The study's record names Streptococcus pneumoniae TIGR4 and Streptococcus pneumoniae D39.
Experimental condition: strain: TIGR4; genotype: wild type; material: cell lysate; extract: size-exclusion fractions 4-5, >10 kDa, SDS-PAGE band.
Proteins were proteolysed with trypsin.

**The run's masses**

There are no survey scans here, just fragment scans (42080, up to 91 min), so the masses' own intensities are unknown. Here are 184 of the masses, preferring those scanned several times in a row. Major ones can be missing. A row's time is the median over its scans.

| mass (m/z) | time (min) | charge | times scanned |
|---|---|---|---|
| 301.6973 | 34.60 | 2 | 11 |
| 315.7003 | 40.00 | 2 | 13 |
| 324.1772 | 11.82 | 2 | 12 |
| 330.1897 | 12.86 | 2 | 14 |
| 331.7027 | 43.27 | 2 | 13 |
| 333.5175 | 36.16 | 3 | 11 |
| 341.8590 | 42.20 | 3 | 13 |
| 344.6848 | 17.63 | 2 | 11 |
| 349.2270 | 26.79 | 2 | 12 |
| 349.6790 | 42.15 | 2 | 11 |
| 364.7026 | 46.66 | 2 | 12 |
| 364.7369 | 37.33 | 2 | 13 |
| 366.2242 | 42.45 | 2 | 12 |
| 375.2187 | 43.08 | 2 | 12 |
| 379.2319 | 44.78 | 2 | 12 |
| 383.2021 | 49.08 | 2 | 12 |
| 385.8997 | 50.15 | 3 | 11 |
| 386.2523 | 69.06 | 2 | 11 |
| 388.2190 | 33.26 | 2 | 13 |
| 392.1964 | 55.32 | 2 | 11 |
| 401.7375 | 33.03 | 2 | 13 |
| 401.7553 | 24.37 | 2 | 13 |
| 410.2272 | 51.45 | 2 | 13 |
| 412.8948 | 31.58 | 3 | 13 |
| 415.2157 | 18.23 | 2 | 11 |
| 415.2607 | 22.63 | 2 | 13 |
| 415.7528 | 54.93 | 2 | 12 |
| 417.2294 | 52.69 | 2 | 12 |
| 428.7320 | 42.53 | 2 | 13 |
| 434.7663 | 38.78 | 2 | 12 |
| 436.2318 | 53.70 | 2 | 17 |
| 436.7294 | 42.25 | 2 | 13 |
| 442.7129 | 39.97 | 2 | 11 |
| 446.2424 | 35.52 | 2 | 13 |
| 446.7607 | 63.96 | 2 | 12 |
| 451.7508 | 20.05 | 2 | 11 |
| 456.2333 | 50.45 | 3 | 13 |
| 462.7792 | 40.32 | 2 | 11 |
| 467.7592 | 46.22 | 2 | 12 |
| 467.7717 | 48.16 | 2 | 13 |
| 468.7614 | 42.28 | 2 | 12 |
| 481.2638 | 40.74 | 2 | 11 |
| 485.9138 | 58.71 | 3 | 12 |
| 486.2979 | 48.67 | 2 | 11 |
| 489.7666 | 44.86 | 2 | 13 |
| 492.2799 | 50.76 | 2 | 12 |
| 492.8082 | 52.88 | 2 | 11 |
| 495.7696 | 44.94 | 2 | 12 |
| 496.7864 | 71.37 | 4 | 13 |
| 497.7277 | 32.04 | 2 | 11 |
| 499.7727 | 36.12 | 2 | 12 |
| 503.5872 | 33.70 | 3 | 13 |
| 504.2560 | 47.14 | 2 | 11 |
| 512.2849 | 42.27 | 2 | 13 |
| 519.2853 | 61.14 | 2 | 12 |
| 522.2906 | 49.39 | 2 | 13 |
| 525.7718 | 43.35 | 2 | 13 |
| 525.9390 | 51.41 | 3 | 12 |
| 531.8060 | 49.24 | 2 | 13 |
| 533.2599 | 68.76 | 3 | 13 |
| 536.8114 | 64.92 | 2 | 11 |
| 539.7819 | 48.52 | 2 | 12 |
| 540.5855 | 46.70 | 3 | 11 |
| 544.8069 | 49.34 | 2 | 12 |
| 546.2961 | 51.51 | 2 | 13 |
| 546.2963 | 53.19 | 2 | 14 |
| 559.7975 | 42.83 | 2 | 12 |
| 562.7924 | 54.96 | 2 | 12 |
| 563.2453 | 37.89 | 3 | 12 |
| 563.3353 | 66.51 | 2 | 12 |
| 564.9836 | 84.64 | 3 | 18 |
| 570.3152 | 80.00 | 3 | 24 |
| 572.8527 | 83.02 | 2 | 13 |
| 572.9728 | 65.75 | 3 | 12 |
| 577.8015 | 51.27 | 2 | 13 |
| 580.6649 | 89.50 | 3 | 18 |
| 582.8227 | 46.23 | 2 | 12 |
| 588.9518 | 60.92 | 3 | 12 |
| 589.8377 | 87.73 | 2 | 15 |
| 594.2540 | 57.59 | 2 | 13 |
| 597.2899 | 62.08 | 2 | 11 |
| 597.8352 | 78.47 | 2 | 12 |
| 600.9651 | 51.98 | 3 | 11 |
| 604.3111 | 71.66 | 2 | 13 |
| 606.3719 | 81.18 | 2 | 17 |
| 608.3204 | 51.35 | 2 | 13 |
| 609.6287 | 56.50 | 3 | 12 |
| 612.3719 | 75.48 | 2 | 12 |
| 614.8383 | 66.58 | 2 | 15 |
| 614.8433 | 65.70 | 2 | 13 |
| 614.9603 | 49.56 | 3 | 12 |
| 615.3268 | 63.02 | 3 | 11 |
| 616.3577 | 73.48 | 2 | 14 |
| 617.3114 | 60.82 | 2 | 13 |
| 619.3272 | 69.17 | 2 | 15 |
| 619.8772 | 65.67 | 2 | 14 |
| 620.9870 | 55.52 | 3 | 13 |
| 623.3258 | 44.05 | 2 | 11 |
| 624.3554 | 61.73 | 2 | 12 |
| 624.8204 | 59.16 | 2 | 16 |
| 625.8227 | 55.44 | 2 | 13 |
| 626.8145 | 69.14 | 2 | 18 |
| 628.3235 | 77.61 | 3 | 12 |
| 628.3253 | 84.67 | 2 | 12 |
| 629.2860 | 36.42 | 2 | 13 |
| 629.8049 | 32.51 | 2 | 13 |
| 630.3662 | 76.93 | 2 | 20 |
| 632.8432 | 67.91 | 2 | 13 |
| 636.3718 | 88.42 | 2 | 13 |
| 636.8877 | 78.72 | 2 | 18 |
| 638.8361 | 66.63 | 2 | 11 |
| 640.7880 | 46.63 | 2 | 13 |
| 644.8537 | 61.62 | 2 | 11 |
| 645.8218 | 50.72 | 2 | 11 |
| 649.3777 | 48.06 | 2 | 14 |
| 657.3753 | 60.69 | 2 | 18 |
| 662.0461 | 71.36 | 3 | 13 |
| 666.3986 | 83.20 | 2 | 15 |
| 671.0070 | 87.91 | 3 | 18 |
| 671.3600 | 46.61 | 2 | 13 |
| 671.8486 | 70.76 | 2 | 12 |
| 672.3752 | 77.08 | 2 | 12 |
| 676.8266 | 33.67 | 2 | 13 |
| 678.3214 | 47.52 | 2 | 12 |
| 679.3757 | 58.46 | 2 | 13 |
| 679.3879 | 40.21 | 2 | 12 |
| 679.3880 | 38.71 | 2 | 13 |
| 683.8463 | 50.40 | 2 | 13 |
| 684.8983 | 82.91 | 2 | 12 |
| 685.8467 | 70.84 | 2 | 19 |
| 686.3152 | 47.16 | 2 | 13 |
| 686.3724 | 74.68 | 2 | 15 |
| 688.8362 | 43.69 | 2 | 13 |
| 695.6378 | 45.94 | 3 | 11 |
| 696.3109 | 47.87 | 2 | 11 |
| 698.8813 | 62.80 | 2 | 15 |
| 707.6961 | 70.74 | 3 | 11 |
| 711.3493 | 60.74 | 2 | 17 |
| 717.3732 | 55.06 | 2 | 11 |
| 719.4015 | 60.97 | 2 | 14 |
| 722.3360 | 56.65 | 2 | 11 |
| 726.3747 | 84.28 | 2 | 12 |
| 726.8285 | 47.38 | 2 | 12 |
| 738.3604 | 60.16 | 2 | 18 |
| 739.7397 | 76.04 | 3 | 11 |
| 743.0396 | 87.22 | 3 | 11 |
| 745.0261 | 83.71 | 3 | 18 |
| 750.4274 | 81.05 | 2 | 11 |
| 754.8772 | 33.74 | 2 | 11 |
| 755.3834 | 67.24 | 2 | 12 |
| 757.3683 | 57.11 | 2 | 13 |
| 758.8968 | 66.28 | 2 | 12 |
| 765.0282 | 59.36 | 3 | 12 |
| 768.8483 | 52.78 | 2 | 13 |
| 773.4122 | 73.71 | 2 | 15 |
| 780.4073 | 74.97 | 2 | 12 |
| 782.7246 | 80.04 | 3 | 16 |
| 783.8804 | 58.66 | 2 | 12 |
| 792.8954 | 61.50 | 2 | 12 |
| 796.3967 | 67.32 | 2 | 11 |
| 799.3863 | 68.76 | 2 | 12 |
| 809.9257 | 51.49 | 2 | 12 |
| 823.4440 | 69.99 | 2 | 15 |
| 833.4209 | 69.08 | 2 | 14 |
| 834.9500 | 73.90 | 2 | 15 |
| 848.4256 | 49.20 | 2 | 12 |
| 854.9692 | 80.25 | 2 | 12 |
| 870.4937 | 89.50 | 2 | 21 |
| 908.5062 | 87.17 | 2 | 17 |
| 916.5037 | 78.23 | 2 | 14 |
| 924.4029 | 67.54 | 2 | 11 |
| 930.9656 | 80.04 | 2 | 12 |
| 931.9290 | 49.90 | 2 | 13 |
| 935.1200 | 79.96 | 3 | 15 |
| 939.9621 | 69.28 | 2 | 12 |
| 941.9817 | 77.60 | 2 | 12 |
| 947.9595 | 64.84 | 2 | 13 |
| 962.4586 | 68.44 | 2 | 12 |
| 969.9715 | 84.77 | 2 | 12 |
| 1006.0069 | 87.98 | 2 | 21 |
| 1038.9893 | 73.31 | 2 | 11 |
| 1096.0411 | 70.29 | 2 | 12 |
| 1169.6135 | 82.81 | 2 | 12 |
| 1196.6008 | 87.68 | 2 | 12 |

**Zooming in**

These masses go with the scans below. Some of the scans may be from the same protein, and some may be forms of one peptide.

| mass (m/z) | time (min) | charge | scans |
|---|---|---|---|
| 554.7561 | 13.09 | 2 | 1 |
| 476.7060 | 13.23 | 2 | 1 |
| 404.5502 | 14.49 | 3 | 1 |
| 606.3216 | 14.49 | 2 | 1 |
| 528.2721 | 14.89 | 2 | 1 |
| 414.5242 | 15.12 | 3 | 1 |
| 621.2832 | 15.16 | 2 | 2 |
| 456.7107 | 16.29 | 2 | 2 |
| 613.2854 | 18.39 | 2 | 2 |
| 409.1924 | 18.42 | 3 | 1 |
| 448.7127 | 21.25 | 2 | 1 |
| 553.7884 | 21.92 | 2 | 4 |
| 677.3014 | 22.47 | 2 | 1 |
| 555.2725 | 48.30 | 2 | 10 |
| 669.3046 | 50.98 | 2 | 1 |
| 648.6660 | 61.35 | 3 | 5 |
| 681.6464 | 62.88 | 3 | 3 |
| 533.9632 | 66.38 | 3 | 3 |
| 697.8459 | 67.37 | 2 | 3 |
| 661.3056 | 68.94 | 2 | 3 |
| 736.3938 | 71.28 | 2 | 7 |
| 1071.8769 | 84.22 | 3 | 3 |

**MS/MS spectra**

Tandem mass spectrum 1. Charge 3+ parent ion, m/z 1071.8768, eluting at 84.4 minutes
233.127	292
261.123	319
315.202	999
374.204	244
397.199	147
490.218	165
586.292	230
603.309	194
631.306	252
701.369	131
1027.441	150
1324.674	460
Likeliest peptide: ILFNDIM[Oxidation]PEGLPYLQEPNNANLTEGVPAK
ID confidence: 60%
From: DNA-directed RNA polymerase subunit beta' (rpoC, Q04IK7), if the peptide is right
Assignments:
233.127 → internal-PY-CO
261.123 → internal-PY
315.202 → y3
374.204 → internal-LPY
586.292 → b5-NH3
603.309 → b5
631.306 → internal-PYLQE
701.369 → y7
1324.674 → y13

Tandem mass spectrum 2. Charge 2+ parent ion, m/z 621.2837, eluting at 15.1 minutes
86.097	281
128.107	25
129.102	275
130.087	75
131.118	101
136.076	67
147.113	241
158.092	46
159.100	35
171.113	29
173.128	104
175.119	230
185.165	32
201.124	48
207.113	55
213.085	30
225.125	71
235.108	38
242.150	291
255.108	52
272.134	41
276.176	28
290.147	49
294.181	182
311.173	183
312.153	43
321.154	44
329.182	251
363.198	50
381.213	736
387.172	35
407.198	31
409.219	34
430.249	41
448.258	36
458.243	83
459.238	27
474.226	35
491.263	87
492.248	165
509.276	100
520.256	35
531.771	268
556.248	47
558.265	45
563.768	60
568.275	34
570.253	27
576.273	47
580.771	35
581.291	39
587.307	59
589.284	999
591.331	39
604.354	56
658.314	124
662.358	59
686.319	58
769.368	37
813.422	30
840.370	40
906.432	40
Likeliest peptide: DRDEAVM[Oxidation]AYR
ID confidence: 90%
From: DNA-directed RNA polymerase subunit beta' (rpoC, Q04IK7)
Assignments:
136.076 → imm Y
158.092 → y1-NH3
175.119 → y1
255.108 → b2-NH3
272.134 → b2
321.154 → y2-NH3
409.219 → y3
531.771 → y9-CH4SO 2+
556.248 → y4
563.768 → y9 2+
589.284 → parent-CH4SO 2+
658.314 → a6
662.358 → y6-CH4SO
686.319 → b6
906.432 → y8-CH4SO

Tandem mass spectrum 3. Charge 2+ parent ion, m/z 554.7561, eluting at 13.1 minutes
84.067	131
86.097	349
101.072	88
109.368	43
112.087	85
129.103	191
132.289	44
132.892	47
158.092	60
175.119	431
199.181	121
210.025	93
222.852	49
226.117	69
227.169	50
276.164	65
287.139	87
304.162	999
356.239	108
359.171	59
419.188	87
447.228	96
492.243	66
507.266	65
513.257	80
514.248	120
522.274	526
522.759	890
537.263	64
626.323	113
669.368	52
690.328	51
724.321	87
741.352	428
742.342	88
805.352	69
Likeliest peptide: RGM[Oxidation]ITDDER
ID confidence: 90%
From: DNA-directed RNA polymerase subunit beta' (rpoC, Q04IK7)
Assignments:
86.097 → imm L/I
112.087 → imm R-NH3
158.092 → y1-NH3
175.119 → y1
287.139 → y2-NH3
304.162 → y2
419.188 → y3
522.759 → parent-CH4SO 2+
626.323 → b6-CH4SO
690.328 → b6
741.352 → b7-CH4SO
805.352 → b7

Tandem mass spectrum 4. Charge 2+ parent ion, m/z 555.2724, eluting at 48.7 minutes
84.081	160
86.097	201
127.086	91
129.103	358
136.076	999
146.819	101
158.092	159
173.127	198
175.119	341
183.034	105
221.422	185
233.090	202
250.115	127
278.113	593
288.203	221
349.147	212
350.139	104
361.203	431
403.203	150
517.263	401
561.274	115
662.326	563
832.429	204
Likeliest peptide: YNAVTAEWR
ID confidence: 99%
From: DNA-directed RNA polymerase subunit beta' (rpoC, Q04IK7)
Assignments:
136.076 → imm Y
158.092 → y1-NH3
175.119 → y1
250.115 → a2
278.113 → b2
349.147 → b3
361.203 → y2
561.274 → y4
662.326 → y5
832.429 → y7

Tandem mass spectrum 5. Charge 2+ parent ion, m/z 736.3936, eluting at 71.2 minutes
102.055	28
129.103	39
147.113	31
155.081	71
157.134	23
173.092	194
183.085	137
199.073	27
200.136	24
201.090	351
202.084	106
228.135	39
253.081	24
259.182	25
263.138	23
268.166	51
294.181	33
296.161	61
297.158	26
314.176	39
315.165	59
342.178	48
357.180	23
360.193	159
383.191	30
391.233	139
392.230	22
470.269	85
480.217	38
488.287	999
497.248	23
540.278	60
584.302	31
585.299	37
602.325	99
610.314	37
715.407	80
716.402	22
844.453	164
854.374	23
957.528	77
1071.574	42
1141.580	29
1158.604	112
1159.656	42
Likeliest peptide: EAISNLELNPPFK
ID confidence: 99%
From: DNA-directed RNA polymerase subunit beta' (rpoC, Q04IK7)
Assignments:
102.055 → a1
129.103 → y1-H2O
147.113 → y1
173.092 → a2
201.090 → b2
228.135 → internal-NL
294.181 → y2
296.161 → b3-H2O
314.176 → b3
315.165 → internal-ISN
342.178 → internal-PPF
383.191 → b4-H2O
391.233 → y3
470.269 → y8-H2O 2+
488.287 → y4
585.299 → y5-NH3
602.325 → y5
610.314 → b6-H2O
715.407 → y6
844.453 → y7
957.528 → y8
1071.574 → y9
1141.580 → y10-NH3
1158.604 → y10

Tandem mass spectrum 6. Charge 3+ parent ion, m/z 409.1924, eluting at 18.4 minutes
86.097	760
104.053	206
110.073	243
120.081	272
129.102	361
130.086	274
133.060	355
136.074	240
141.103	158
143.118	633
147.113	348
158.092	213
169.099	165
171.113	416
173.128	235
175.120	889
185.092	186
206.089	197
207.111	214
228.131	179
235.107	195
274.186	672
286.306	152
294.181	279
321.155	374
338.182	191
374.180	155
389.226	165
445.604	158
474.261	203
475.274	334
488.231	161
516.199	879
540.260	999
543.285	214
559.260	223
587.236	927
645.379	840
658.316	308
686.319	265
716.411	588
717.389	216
Against scan 2, this peptide measures about 16.00 Da lighter. Shared peaks include scan 2's b6 and y1. Shifted by that mass: that scan's y4 to 540.260.
Likeliest peptide: DRDEAVMAYR
ID confidence: 99%
From: DNA-directed RNA polymerase subunit beta' (rpoC, Q04IK7)
Assignments:
104.053 → imm M
136.074 → imm Y
158.092 → y1-NH3
175.120 → y1
321.155 → y2-NH3
338.182 → y2
516.199 → b4
540.260 → y4
587.236 → b5
658.316 → a6
686.319 → b6

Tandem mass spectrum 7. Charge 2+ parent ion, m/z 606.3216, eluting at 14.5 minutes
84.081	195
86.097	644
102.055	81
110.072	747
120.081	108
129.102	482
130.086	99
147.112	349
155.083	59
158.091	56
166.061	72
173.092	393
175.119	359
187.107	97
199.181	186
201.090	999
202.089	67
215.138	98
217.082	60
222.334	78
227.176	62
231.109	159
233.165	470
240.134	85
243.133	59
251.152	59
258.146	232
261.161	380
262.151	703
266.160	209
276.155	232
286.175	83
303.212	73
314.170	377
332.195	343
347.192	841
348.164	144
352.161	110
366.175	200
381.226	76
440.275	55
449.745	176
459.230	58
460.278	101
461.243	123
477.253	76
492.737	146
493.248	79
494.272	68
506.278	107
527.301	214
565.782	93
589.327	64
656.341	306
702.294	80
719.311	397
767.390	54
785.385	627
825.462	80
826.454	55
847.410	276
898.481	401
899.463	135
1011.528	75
Likeliest peptide: AEIIEESHKR
ID confidence: 99%
From: DNA-directed RNA polymerase subunit beta' (rpoC, Q04IK7)
Assignments:
84.081 → imm K-NH3
86.097 → imm L/I
102.055 → imm E
110.072 → imm H
158.091 → y1-NH3
173.092 → a2
175.119 → y1
199.181 → internal-II-CO
201.090 → b2
215.138 → internal-EI-CO
217.082 → internal-ES
227.176 → internal-II
243.133 → internal-EI
266.160 → internal-HK
286.175 → a3
303.212 → y2
314.170 → b3
440.275 → y3
449.745 → y7 2+
506.278 → y8 2+
527.301 → y4
656.341 → y5
767.390 → y6-H2O
785.385 → y6
898.481 → y7
Further peaks fit a co-eluting peptide: DIHKNPMDSR, charge 2, m/z 606.79; its peaks: y2 262.151, b3 366.175, b4 494.272, y6 719.311, y7 847.410

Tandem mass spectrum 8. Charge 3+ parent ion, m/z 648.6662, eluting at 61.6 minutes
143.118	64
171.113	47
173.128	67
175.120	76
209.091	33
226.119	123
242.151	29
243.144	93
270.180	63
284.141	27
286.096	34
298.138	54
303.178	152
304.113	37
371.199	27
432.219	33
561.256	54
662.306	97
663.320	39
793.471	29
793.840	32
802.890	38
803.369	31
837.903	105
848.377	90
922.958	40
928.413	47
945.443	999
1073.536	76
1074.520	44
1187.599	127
Likeliest peptide: VGIATDSLNKPWTEEQR
ID confidence: 99%
From: DNA-directed RNA polymerase subunit beta' (rpoC, Q04IK7)
Assignments:
143.118 → internal-GI-CO
171.113 → internal-GI
175.120 → y1
242.151 → internal-GIA
243.144 → internal-NK
270.180 → b3
284.141 → internal-PW
303.178 → y2
304.113 → internal-TDS
432.219 → y3
561.256 → y4
662.306 → y5
837.903 → y14 2+
848.377 → y6
922.958 → y16 2+
928.413 → y7-NH3
945.443 → y7
1073.536 → y8
1187.599 → y9

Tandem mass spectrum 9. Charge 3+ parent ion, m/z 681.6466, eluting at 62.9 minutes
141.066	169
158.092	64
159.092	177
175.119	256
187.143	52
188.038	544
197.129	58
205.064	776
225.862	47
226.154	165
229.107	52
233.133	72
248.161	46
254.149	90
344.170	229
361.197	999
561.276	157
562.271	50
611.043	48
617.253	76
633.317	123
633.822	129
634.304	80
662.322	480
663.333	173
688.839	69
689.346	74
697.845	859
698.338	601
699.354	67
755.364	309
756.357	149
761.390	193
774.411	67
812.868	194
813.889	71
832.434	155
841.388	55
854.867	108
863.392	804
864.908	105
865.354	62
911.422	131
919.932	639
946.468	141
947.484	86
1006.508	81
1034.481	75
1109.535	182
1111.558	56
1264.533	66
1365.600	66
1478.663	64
Compared with scan 4, the neutral mass is about 933.39 Da heavier. Recurring here: scan 4's y1, y2, y4, y5 and y7.
Likeliest peptide: GM[Oxidation]ITDDERYNAVTAEWR
ID confidence: 99%
From: DNA-directed RNA polymerase subunit beta' (rpoC, Q04IK7)
Assignments:
141.066 → b2-CH4SO
158.092 → y1-NH3
159.092 → imm W
175.119 → y1
205.064 → b2
254.149 → b3-CH4SO
344.170 → y2-NH3
361.197 → y2
561.276 → y4
633.317 → y10 2+
633.822 → y10 2+ isotope
662.322 → y5
688.839 → y11-H2O 2+
689.346 → y11-H2O 2+ isotope
697.845 → y11 2+
761.390 → y6
812.868 → y13 2+
832.434 → y7
863.392 → y14 2+
911.422 → y15-NH3 2+
919.932 → y15 2+
946.468 → y8
1109.535 → y9
1264.533 → b11-H2O

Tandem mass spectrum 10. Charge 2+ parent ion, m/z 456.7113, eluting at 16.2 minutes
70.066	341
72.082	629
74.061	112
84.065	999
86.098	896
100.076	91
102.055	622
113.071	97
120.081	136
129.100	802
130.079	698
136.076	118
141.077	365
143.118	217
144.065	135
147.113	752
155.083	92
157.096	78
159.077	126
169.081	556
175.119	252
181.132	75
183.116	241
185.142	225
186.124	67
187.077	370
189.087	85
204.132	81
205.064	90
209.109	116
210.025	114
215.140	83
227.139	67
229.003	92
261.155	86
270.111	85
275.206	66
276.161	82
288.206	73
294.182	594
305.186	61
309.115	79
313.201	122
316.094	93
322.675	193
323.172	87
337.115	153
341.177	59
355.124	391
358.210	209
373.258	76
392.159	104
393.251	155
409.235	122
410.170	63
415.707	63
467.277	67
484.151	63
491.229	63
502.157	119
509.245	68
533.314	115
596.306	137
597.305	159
Likeliest peptide: EGEGM[Oxidation]VFK
ID confidence: 95%
From: DNA-directed RNA polymerase subunit beta' (rpoC, Q04IK7)
Assignments:
72.082 → imm V
102.055 → a1
120.081 → imm F
147.113 → y1
159.077 → a2
294.182 → y2
355.124 → b4-H2O
393.251 → y3
502.157 → b5-H2O
597.305 → y5

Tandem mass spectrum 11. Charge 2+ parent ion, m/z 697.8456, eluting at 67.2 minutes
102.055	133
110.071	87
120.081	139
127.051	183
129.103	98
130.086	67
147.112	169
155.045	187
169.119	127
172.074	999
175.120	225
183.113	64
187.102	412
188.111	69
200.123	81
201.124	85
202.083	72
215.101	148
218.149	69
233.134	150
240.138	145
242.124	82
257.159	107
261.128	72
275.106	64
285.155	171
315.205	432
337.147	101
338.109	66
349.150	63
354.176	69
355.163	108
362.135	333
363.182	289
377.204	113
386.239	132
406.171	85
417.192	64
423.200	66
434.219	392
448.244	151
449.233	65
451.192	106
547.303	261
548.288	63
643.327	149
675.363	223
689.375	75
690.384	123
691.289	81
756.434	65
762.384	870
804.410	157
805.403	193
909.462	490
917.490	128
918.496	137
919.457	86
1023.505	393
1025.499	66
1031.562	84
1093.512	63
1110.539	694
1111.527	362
Likeliest peptide: GNISNFSQLAGMR
ID confidence: 99%
From: DNA-directed RNA polymerase subunit beta' (rpoC, Q04IK7)
Assignments:
120.081 → imm F
155.045 → b2-NH3
172.074 → b2
175.120 → y1
183.113 → internal-IS-H2O
201.124 → internal-IS
202.083 → internal-SN
257.159 → a3
285.155 → b3
349.150 → internal-SNF
354.176 → b4-H2O
355.163 → b4-NH3
363.182 → y3
417.192 → y4-NH3
434.219 → y4
547.303 → y5
675.363 → y6
909.462 → y8
1023.505 → y9
1093.512 → y10-NH3
1110.539 → y10
Further peaks fit a co-eluting peptide: DVM[Oxidation]LLDLQATEK, charge 2, m/z 696.36; its peaks: y1 147.112, b2 215.101, y3 377.204, y4 448.244, y7 804.410, y8 917.490

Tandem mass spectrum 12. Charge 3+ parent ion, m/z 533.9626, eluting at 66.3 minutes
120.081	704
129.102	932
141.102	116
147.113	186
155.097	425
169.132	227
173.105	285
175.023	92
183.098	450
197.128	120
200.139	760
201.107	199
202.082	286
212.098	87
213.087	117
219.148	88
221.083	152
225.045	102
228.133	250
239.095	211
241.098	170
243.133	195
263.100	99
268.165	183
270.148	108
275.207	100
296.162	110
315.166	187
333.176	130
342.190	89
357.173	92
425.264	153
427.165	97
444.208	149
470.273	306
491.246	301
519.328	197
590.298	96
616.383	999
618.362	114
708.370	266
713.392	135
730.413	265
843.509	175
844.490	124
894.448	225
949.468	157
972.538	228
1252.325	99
Against scan 5, this peptide measures about 128.09 Da heavier. Shared peaks include scan 5's y1. Shifted by that mass: scan 5's y3 to 519.328 (y4 here), y4 to 616.383 (y5 here), y5 to 730.413 (y6 here), y6 to 843.509 (y7 here), y7 to 972.538 (y8 here).
Likeliest peptide: EAISNLELNPPFKK
ID confidence: 98%
From: DNA-directed RNA polymerase subunit beta' (rpoC, Q04IK7)
Assignments:
120.081 → imm F
129.102 → y1-H2O
147.113 → y1
275.207 → y2
296.162 → b3-H2O
315.166 → internal-ISN
357.173 → internal-NLE
444.208 → internal-SNLE
470.273 → internal-PPFK
519.328 → y4
616.383 → y5
713.392 → y6-NH3
730.413 → y6
843.509 → y7
972.538 → y8

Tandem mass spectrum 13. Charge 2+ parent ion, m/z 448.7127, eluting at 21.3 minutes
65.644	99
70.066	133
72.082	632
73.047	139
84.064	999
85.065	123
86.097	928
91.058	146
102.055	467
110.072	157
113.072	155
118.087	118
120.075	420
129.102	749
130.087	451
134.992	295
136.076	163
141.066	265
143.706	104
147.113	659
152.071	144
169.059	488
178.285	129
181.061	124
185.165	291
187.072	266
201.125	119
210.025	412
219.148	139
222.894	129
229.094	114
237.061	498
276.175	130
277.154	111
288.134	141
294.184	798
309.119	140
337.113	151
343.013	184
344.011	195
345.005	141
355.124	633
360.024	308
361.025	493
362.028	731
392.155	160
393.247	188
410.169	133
Against scan 10, the neutral mass is about 16.00 Da lighter. Shared peaks include scan 10's y1, y2 and y3.
Likeliest peptide: EGEGMVFK
ID confidence: 95%
From: DNA-directed RNA polymerase subunit beta' (rpoC, Q04IK7)
Assignments:
72.082 → imm V
102.055 → a1
129.102 → y1-H2O
130.087 → y1-NH3
147.113 → y1
169.059 → b2-H2O
187.072 → b2
277.154 → y2-NH3
294.184 → y2
355.124 → b4-H2O
393.247 → y3

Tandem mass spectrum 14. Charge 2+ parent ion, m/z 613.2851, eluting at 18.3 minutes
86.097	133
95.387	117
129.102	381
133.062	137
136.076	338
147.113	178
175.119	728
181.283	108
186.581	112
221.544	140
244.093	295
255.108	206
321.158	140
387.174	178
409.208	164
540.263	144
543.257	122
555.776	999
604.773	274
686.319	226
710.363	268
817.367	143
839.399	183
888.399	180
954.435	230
The same neutral mass as scan 6, in a different charge state and at about the same time. Recurring here: that scan's b6, y1 and y4.
Likeliest peptide: DRDEAVMAYR
ID confidence: 99%
From: DNA-directed RNA polymerase subunit beta' (rpoC, Q04IK7)
Assignments:
136.076 → imm Y
175.119 → y1
255.108 → b2-NH3
321.158 → y2-NH3
540.263 → y4
555.776 → y9 2+
604.773 → parent-NH3 2+
686.319 → b6
710.363 → y6
817.367 → b7
839.399 → y7
888.399 → b8
954.435 → y8

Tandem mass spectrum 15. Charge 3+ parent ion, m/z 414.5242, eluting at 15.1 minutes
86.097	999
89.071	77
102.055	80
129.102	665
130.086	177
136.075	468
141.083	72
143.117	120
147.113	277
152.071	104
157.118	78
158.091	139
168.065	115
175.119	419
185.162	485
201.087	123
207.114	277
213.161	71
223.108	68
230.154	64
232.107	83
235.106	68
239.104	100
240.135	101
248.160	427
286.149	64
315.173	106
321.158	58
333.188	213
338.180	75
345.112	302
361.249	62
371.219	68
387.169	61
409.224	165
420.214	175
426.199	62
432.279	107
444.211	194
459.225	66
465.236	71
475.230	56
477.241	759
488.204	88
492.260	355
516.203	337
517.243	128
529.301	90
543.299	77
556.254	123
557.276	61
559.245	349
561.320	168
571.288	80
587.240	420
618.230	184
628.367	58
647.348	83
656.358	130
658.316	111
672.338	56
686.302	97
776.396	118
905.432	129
Same neutral mass as scan 2, at another charge and at about the same time. Recurring here: that scan's b6, y1, y3 and y4.
Likeliest peptide: DRDEAVM[Oxidation]AYR
ID confidence: 99%
From: DNA-directed RNA polymerase subunit beta' (rpoC, Q04IK7)
Assignments:
102.055 → imm E
136.075 → imm Y
158.091 → y1-NH3
175.119 → y1
321.158 → y2-NH3
338.180 → y2
387.169 → b3
409.224 → y3
516.203 → b4
556.254 → y4
559.245 → a5
587.240 → b5
658.316 → a6
686.302 → b6

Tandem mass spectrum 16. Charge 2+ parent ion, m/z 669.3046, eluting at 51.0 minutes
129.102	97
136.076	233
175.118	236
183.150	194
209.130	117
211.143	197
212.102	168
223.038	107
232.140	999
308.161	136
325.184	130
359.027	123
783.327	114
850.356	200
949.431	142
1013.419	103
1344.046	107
Likeliest peptide: NPIVMM[Oxidation]MDSGAR
ID confidence: 40%
Lower-ranked matches: NPIVM[Oxidation]MMDSGAR - 25%; NPIVMMM[Oxidation]DSGAR - 25%
Same sequence; the site is what is uncertain.
From: DNA-directed RNA polymerase subunit beta' (rpoC, Q04IK7)
Assignments, taking the likeliest candidate:
175.118 → y1
212.102 → b2
308.161 → b3-NH3
325.184 → b3
850.356 → y8-CH4SO
1013.419 → y9

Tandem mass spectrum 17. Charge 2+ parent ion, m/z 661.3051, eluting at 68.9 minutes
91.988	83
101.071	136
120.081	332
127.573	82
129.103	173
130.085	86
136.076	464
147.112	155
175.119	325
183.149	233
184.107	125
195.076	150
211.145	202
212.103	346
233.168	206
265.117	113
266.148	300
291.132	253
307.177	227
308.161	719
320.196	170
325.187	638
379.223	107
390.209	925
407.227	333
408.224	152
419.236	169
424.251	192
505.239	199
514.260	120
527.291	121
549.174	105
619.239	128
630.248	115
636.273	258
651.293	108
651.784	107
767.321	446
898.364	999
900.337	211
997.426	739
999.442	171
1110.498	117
Likeliest peptide: NPIVMMMDSGAR
ID confidence: 99%
From: DNA-directed RNA polymerase subunit beta' (rpoC, Q04IK7)
Assignments:
175.119 → y1
183.149 → internal-PI-CO
184.107 → a2
195.076 → b2-NH3
211.145 → internal-PI
212.103 → b2
307.177 → b3-H2O
308.161 → b3-NH3
325.187 → b3
390.209 → y4
407.227 → b4-NH3
424.251 → b4
505.239 → y5
619.239 → y6-NH3
636.273 → y6
767.321 → y7
898.364 → y8
997.426 → y9
1110.498 → y10

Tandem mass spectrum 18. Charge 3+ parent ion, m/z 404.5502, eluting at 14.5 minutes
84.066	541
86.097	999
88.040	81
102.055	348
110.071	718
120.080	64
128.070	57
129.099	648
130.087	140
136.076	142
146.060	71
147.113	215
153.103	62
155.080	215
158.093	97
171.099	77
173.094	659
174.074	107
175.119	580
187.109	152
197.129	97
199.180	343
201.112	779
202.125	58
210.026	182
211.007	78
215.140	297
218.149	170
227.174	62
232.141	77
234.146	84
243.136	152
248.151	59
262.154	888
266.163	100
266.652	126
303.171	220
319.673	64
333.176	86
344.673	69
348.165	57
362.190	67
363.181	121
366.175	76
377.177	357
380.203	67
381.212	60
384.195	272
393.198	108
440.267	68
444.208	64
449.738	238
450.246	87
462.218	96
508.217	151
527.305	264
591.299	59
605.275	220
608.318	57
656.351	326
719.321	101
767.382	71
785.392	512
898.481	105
Same neutral mass as scan 7, in a different charge state and at about the same time. Recurring here: that scan's y1, y3, y4, y5, y6, y7 and y7 2+.
Likeliest peptide: AEIIEESHKR
ID confidence: 99%
From: DNA-directed RNA polymerase subunit beta' (rpoC, Q04IK7)
Assignments:
86.097 → imm L/I
102.055 → imm E
110.071 → imm H
158.093 → y1-NH3
173.094 → a2
175.119 → y1
319.673 → y5-H2O 2+
384.195 → y6-H2O 2+
393.198 → y6 2+
440.267 → y3
449.738 → y7 2+
527.305 → y4
656.351 → y5
767.382 → y6-H2O
785.392 → y6
898.481 → y7
Further peaks fit a co-eluting peptide: DIHKNPMDSR, charge 3, m/z 404.86; its peaks: b3 366.175, y3 377.177, y4 508.217, y5 605.275, b5 608.318

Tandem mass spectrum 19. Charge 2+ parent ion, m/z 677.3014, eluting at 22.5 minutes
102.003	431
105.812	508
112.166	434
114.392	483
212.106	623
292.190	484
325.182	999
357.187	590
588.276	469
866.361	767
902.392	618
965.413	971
Likeliest peptide: NPIVM[Oxidation]M[Oxidation]MDSGAR
ID confidence: 25%
Lower-ranked matches: NPIVM[Oxidation]MM[Oxidation]DSGAR - 20%; NPIVMM[Oxidation]M[Oxidation]DSGAR - 15%
Same sequence; the site is what is uncertain.
From: DNA-directed RNA polymerase subunit beta' (rpoC, Q04IK7), if the peptide is right
Assignments, taking the likeliest candidate:
212.106 → b2
325.182 → b3
965.413 → y9-CH4SO

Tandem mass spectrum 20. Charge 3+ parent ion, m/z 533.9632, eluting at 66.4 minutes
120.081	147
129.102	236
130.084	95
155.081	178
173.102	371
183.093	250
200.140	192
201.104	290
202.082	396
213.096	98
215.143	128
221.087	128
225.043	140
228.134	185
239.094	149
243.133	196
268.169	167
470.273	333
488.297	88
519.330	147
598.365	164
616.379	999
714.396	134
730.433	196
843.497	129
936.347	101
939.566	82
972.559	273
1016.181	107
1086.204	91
Same precursor as scan 12 and at about the same time. Shared peaks include scan 12's y4, y5, y7 and y8.
Likeliest peptide: EAISNLELNPPFKK
ID confidence: 90%
From: DNA-directed RNA polymerase subunit beta' (rpoC, Q04IK7)
Assignments:
120.081 → imm F
129.102 → y1-H2O
130.084 → y1-NH3
519.330 → y4
616.379 → y5
730.433 → y6
843.497 → y7
972.559 → y8

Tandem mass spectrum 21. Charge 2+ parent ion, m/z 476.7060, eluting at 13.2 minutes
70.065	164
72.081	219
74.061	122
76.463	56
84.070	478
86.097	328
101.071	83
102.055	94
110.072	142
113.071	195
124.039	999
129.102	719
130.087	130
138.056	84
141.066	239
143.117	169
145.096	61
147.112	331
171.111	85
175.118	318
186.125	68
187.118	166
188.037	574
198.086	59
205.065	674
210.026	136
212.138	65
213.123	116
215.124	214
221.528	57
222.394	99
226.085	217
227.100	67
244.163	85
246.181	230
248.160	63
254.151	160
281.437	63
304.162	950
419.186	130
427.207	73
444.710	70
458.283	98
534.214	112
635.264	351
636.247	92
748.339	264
Compared with scan 3, the neutral mass is about 156.10 Da lighter. Recurring here: that scan's y1, y2 and y3. Moved by the same mass: that scan's b6 to 534.214 (b5 here).
Likeliest peptide: GM[Oxidation]ITDDER
ID confidence: 99%
From: DNA-directed RNA polymerase subunit beta' (rpoC, Q04IK7)
Assignments:
74.061 → imm T
86.097 → imm L/I
102.055 → imm E
141.066 → b2-CH4SO
175.118 → y1
205.065 → b2
304.162 → y2
419.186 → y3
534.214 → b5
635.264 → y5
748.339 → y6

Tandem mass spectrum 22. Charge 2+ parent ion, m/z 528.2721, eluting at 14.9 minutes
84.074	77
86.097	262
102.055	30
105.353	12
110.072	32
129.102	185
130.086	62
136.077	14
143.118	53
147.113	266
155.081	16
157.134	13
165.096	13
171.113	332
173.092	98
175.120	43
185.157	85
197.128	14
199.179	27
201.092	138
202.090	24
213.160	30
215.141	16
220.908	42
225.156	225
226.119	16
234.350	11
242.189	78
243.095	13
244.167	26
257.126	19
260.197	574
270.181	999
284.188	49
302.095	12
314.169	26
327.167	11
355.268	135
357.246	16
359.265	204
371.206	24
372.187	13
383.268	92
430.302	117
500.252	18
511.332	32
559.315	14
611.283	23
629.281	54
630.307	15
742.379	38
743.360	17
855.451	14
Relative to scan 7, this peptide measures about 156.10 Da lighter. Recurring here: scan 7's b3. Moved by the same mass: that scan's y2 to 147.113 (y1 here), y4 to 371.206 (y3 here), y5 to 500.252 (y4 here), y6 to 629.281 (y5 here), y7 to 742.379 (y6 here).
Likeliest peptide: AEIIEESHK
ID confidence: 99%
From: DNA-directed RNA polymerase subunit beta' (rpoC, Q04IK7)
Assignments:
86.097 → imm L/I
102.055 → imm E
110.072 → imm H
129.102 → y1-H2O
130.086 → y1-NH3
147.113 → y1
173.092 → a2
314.169 → b3
371.206 → y3
500.252 → y4
611.283 → y5-H2O
629.281 → y5
742.379 → y6
855.451 → y7

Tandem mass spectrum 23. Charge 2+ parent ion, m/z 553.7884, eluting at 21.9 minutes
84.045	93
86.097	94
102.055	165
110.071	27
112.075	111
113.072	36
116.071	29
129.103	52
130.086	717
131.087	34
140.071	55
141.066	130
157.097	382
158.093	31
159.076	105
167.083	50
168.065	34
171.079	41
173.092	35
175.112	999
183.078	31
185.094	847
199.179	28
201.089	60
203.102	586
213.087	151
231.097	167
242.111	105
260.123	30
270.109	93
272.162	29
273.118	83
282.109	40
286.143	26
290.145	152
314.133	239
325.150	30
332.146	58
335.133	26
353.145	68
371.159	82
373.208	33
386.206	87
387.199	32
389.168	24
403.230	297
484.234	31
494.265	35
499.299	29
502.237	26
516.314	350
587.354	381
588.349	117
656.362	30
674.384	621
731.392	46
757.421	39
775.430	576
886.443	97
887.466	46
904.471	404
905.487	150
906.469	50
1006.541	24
Likeliest peptide: TTETSALLDR
ID confidence: 99%
From: DNA-directed RNA polymerase subunit beta' (rpoC, Q04IK7)
Assignments:
84.045 → imm E-H2O
86.097 → imm L/I
102.055 → imm E
141.066 → internal-SA-H2O
158.093 → y1-NH3
159.076 → internal-SA
185.094 → b2-H2O
203.102 → b2
213.087 → internal-TE-H2O
231.097 → internal-TE
260.123 → internal-TSA
272.162 → internal-SAL
273.118 → y2-NH3
290.145 → y2
314.133 → b3-H2O
332.146 → b3
373.208 → internal-TSAL
386.206 → y3-NH3
389.168 → internal-ETSA
403.230 → y3
516.314 → y4
587.354 → y5
674.384 → y6
757.421 → y7-H2O
775.430 → y7
904.471 → y8

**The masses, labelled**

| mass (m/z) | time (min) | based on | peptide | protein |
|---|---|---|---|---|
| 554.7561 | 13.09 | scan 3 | RGM[Oxidation]ITDDER | rpoC |
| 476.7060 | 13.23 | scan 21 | GM[Oxidation]ITDDER | rpoC |
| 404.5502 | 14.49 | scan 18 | AEIIEESHKR | rpoC |
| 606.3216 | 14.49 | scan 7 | AEIIEESHKR | rpoC |
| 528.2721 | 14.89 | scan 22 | AEIIEESHK | rpoC |
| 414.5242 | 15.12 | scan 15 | DRDEAVM[Oxidation]AYR | rpoC |
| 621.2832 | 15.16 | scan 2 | DRDEAVM[Oxidation]AYR | rpoC |
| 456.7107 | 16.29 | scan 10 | EGEGM[Oxidation]VFK | rpoC |
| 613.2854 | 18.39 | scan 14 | DRDEAVMAYR | rpoC |
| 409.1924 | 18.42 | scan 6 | DRDEAVMAYR | rpoC |
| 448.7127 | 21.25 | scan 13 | EGEGMVFK | rpoC |
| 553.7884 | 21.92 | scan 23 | TTETSALLDR | rpoC |
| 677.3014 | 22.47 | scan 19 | NPIVM[Oxidation]M[Oxidation]MDSGAR (only a guess) | rpoC, if the peptide is right |
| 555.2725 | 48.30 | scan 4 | YNAVTAEWR | rpoC |
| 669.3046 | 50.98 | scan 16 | NPIVMM[Oxidation]MDSGAR (site uncertain) | rpoC |
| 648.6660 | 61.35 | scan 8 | VGIATDSLNKPWTEEQR | rpoC |
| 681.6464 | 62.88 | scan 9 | GM[Oxidation]ITDDERYNAVTAEWR | rpoC |
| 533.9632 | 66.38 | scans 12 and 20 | EAISNLELNPPFKK | rpoC |
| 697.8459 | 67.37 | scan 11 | GNISNFSQLAGMR | rpoC |
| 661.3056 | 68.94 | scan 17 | NPIVMMMDSGAR | rpoC |
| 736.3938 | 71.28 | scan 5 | EAISNLELNPPFK | rpoC |
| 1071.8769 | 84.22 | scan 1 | ILFNDIM[Oxidation]PEGLPYLQEPNNANLTEGVPAK (uncertain) | rpoC, if the peptide is right |

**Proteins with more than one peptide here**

- Scans 2, 3, 4, 5, 6, 7, 8, 9, 10, 11, 12, 13, 14, 15, 16, 17, 18, 20, 21, 22 and 23: 14 peptides of DNA-directed RNA polymerase subunit beta' (rpoC, Q04IK7). These scans cover residues 511-528, 538-554, 604-617, 633-642, 670-679, 689-706 and 724-748 of its 1225 residues. Scans 1 and 19 may belong here too.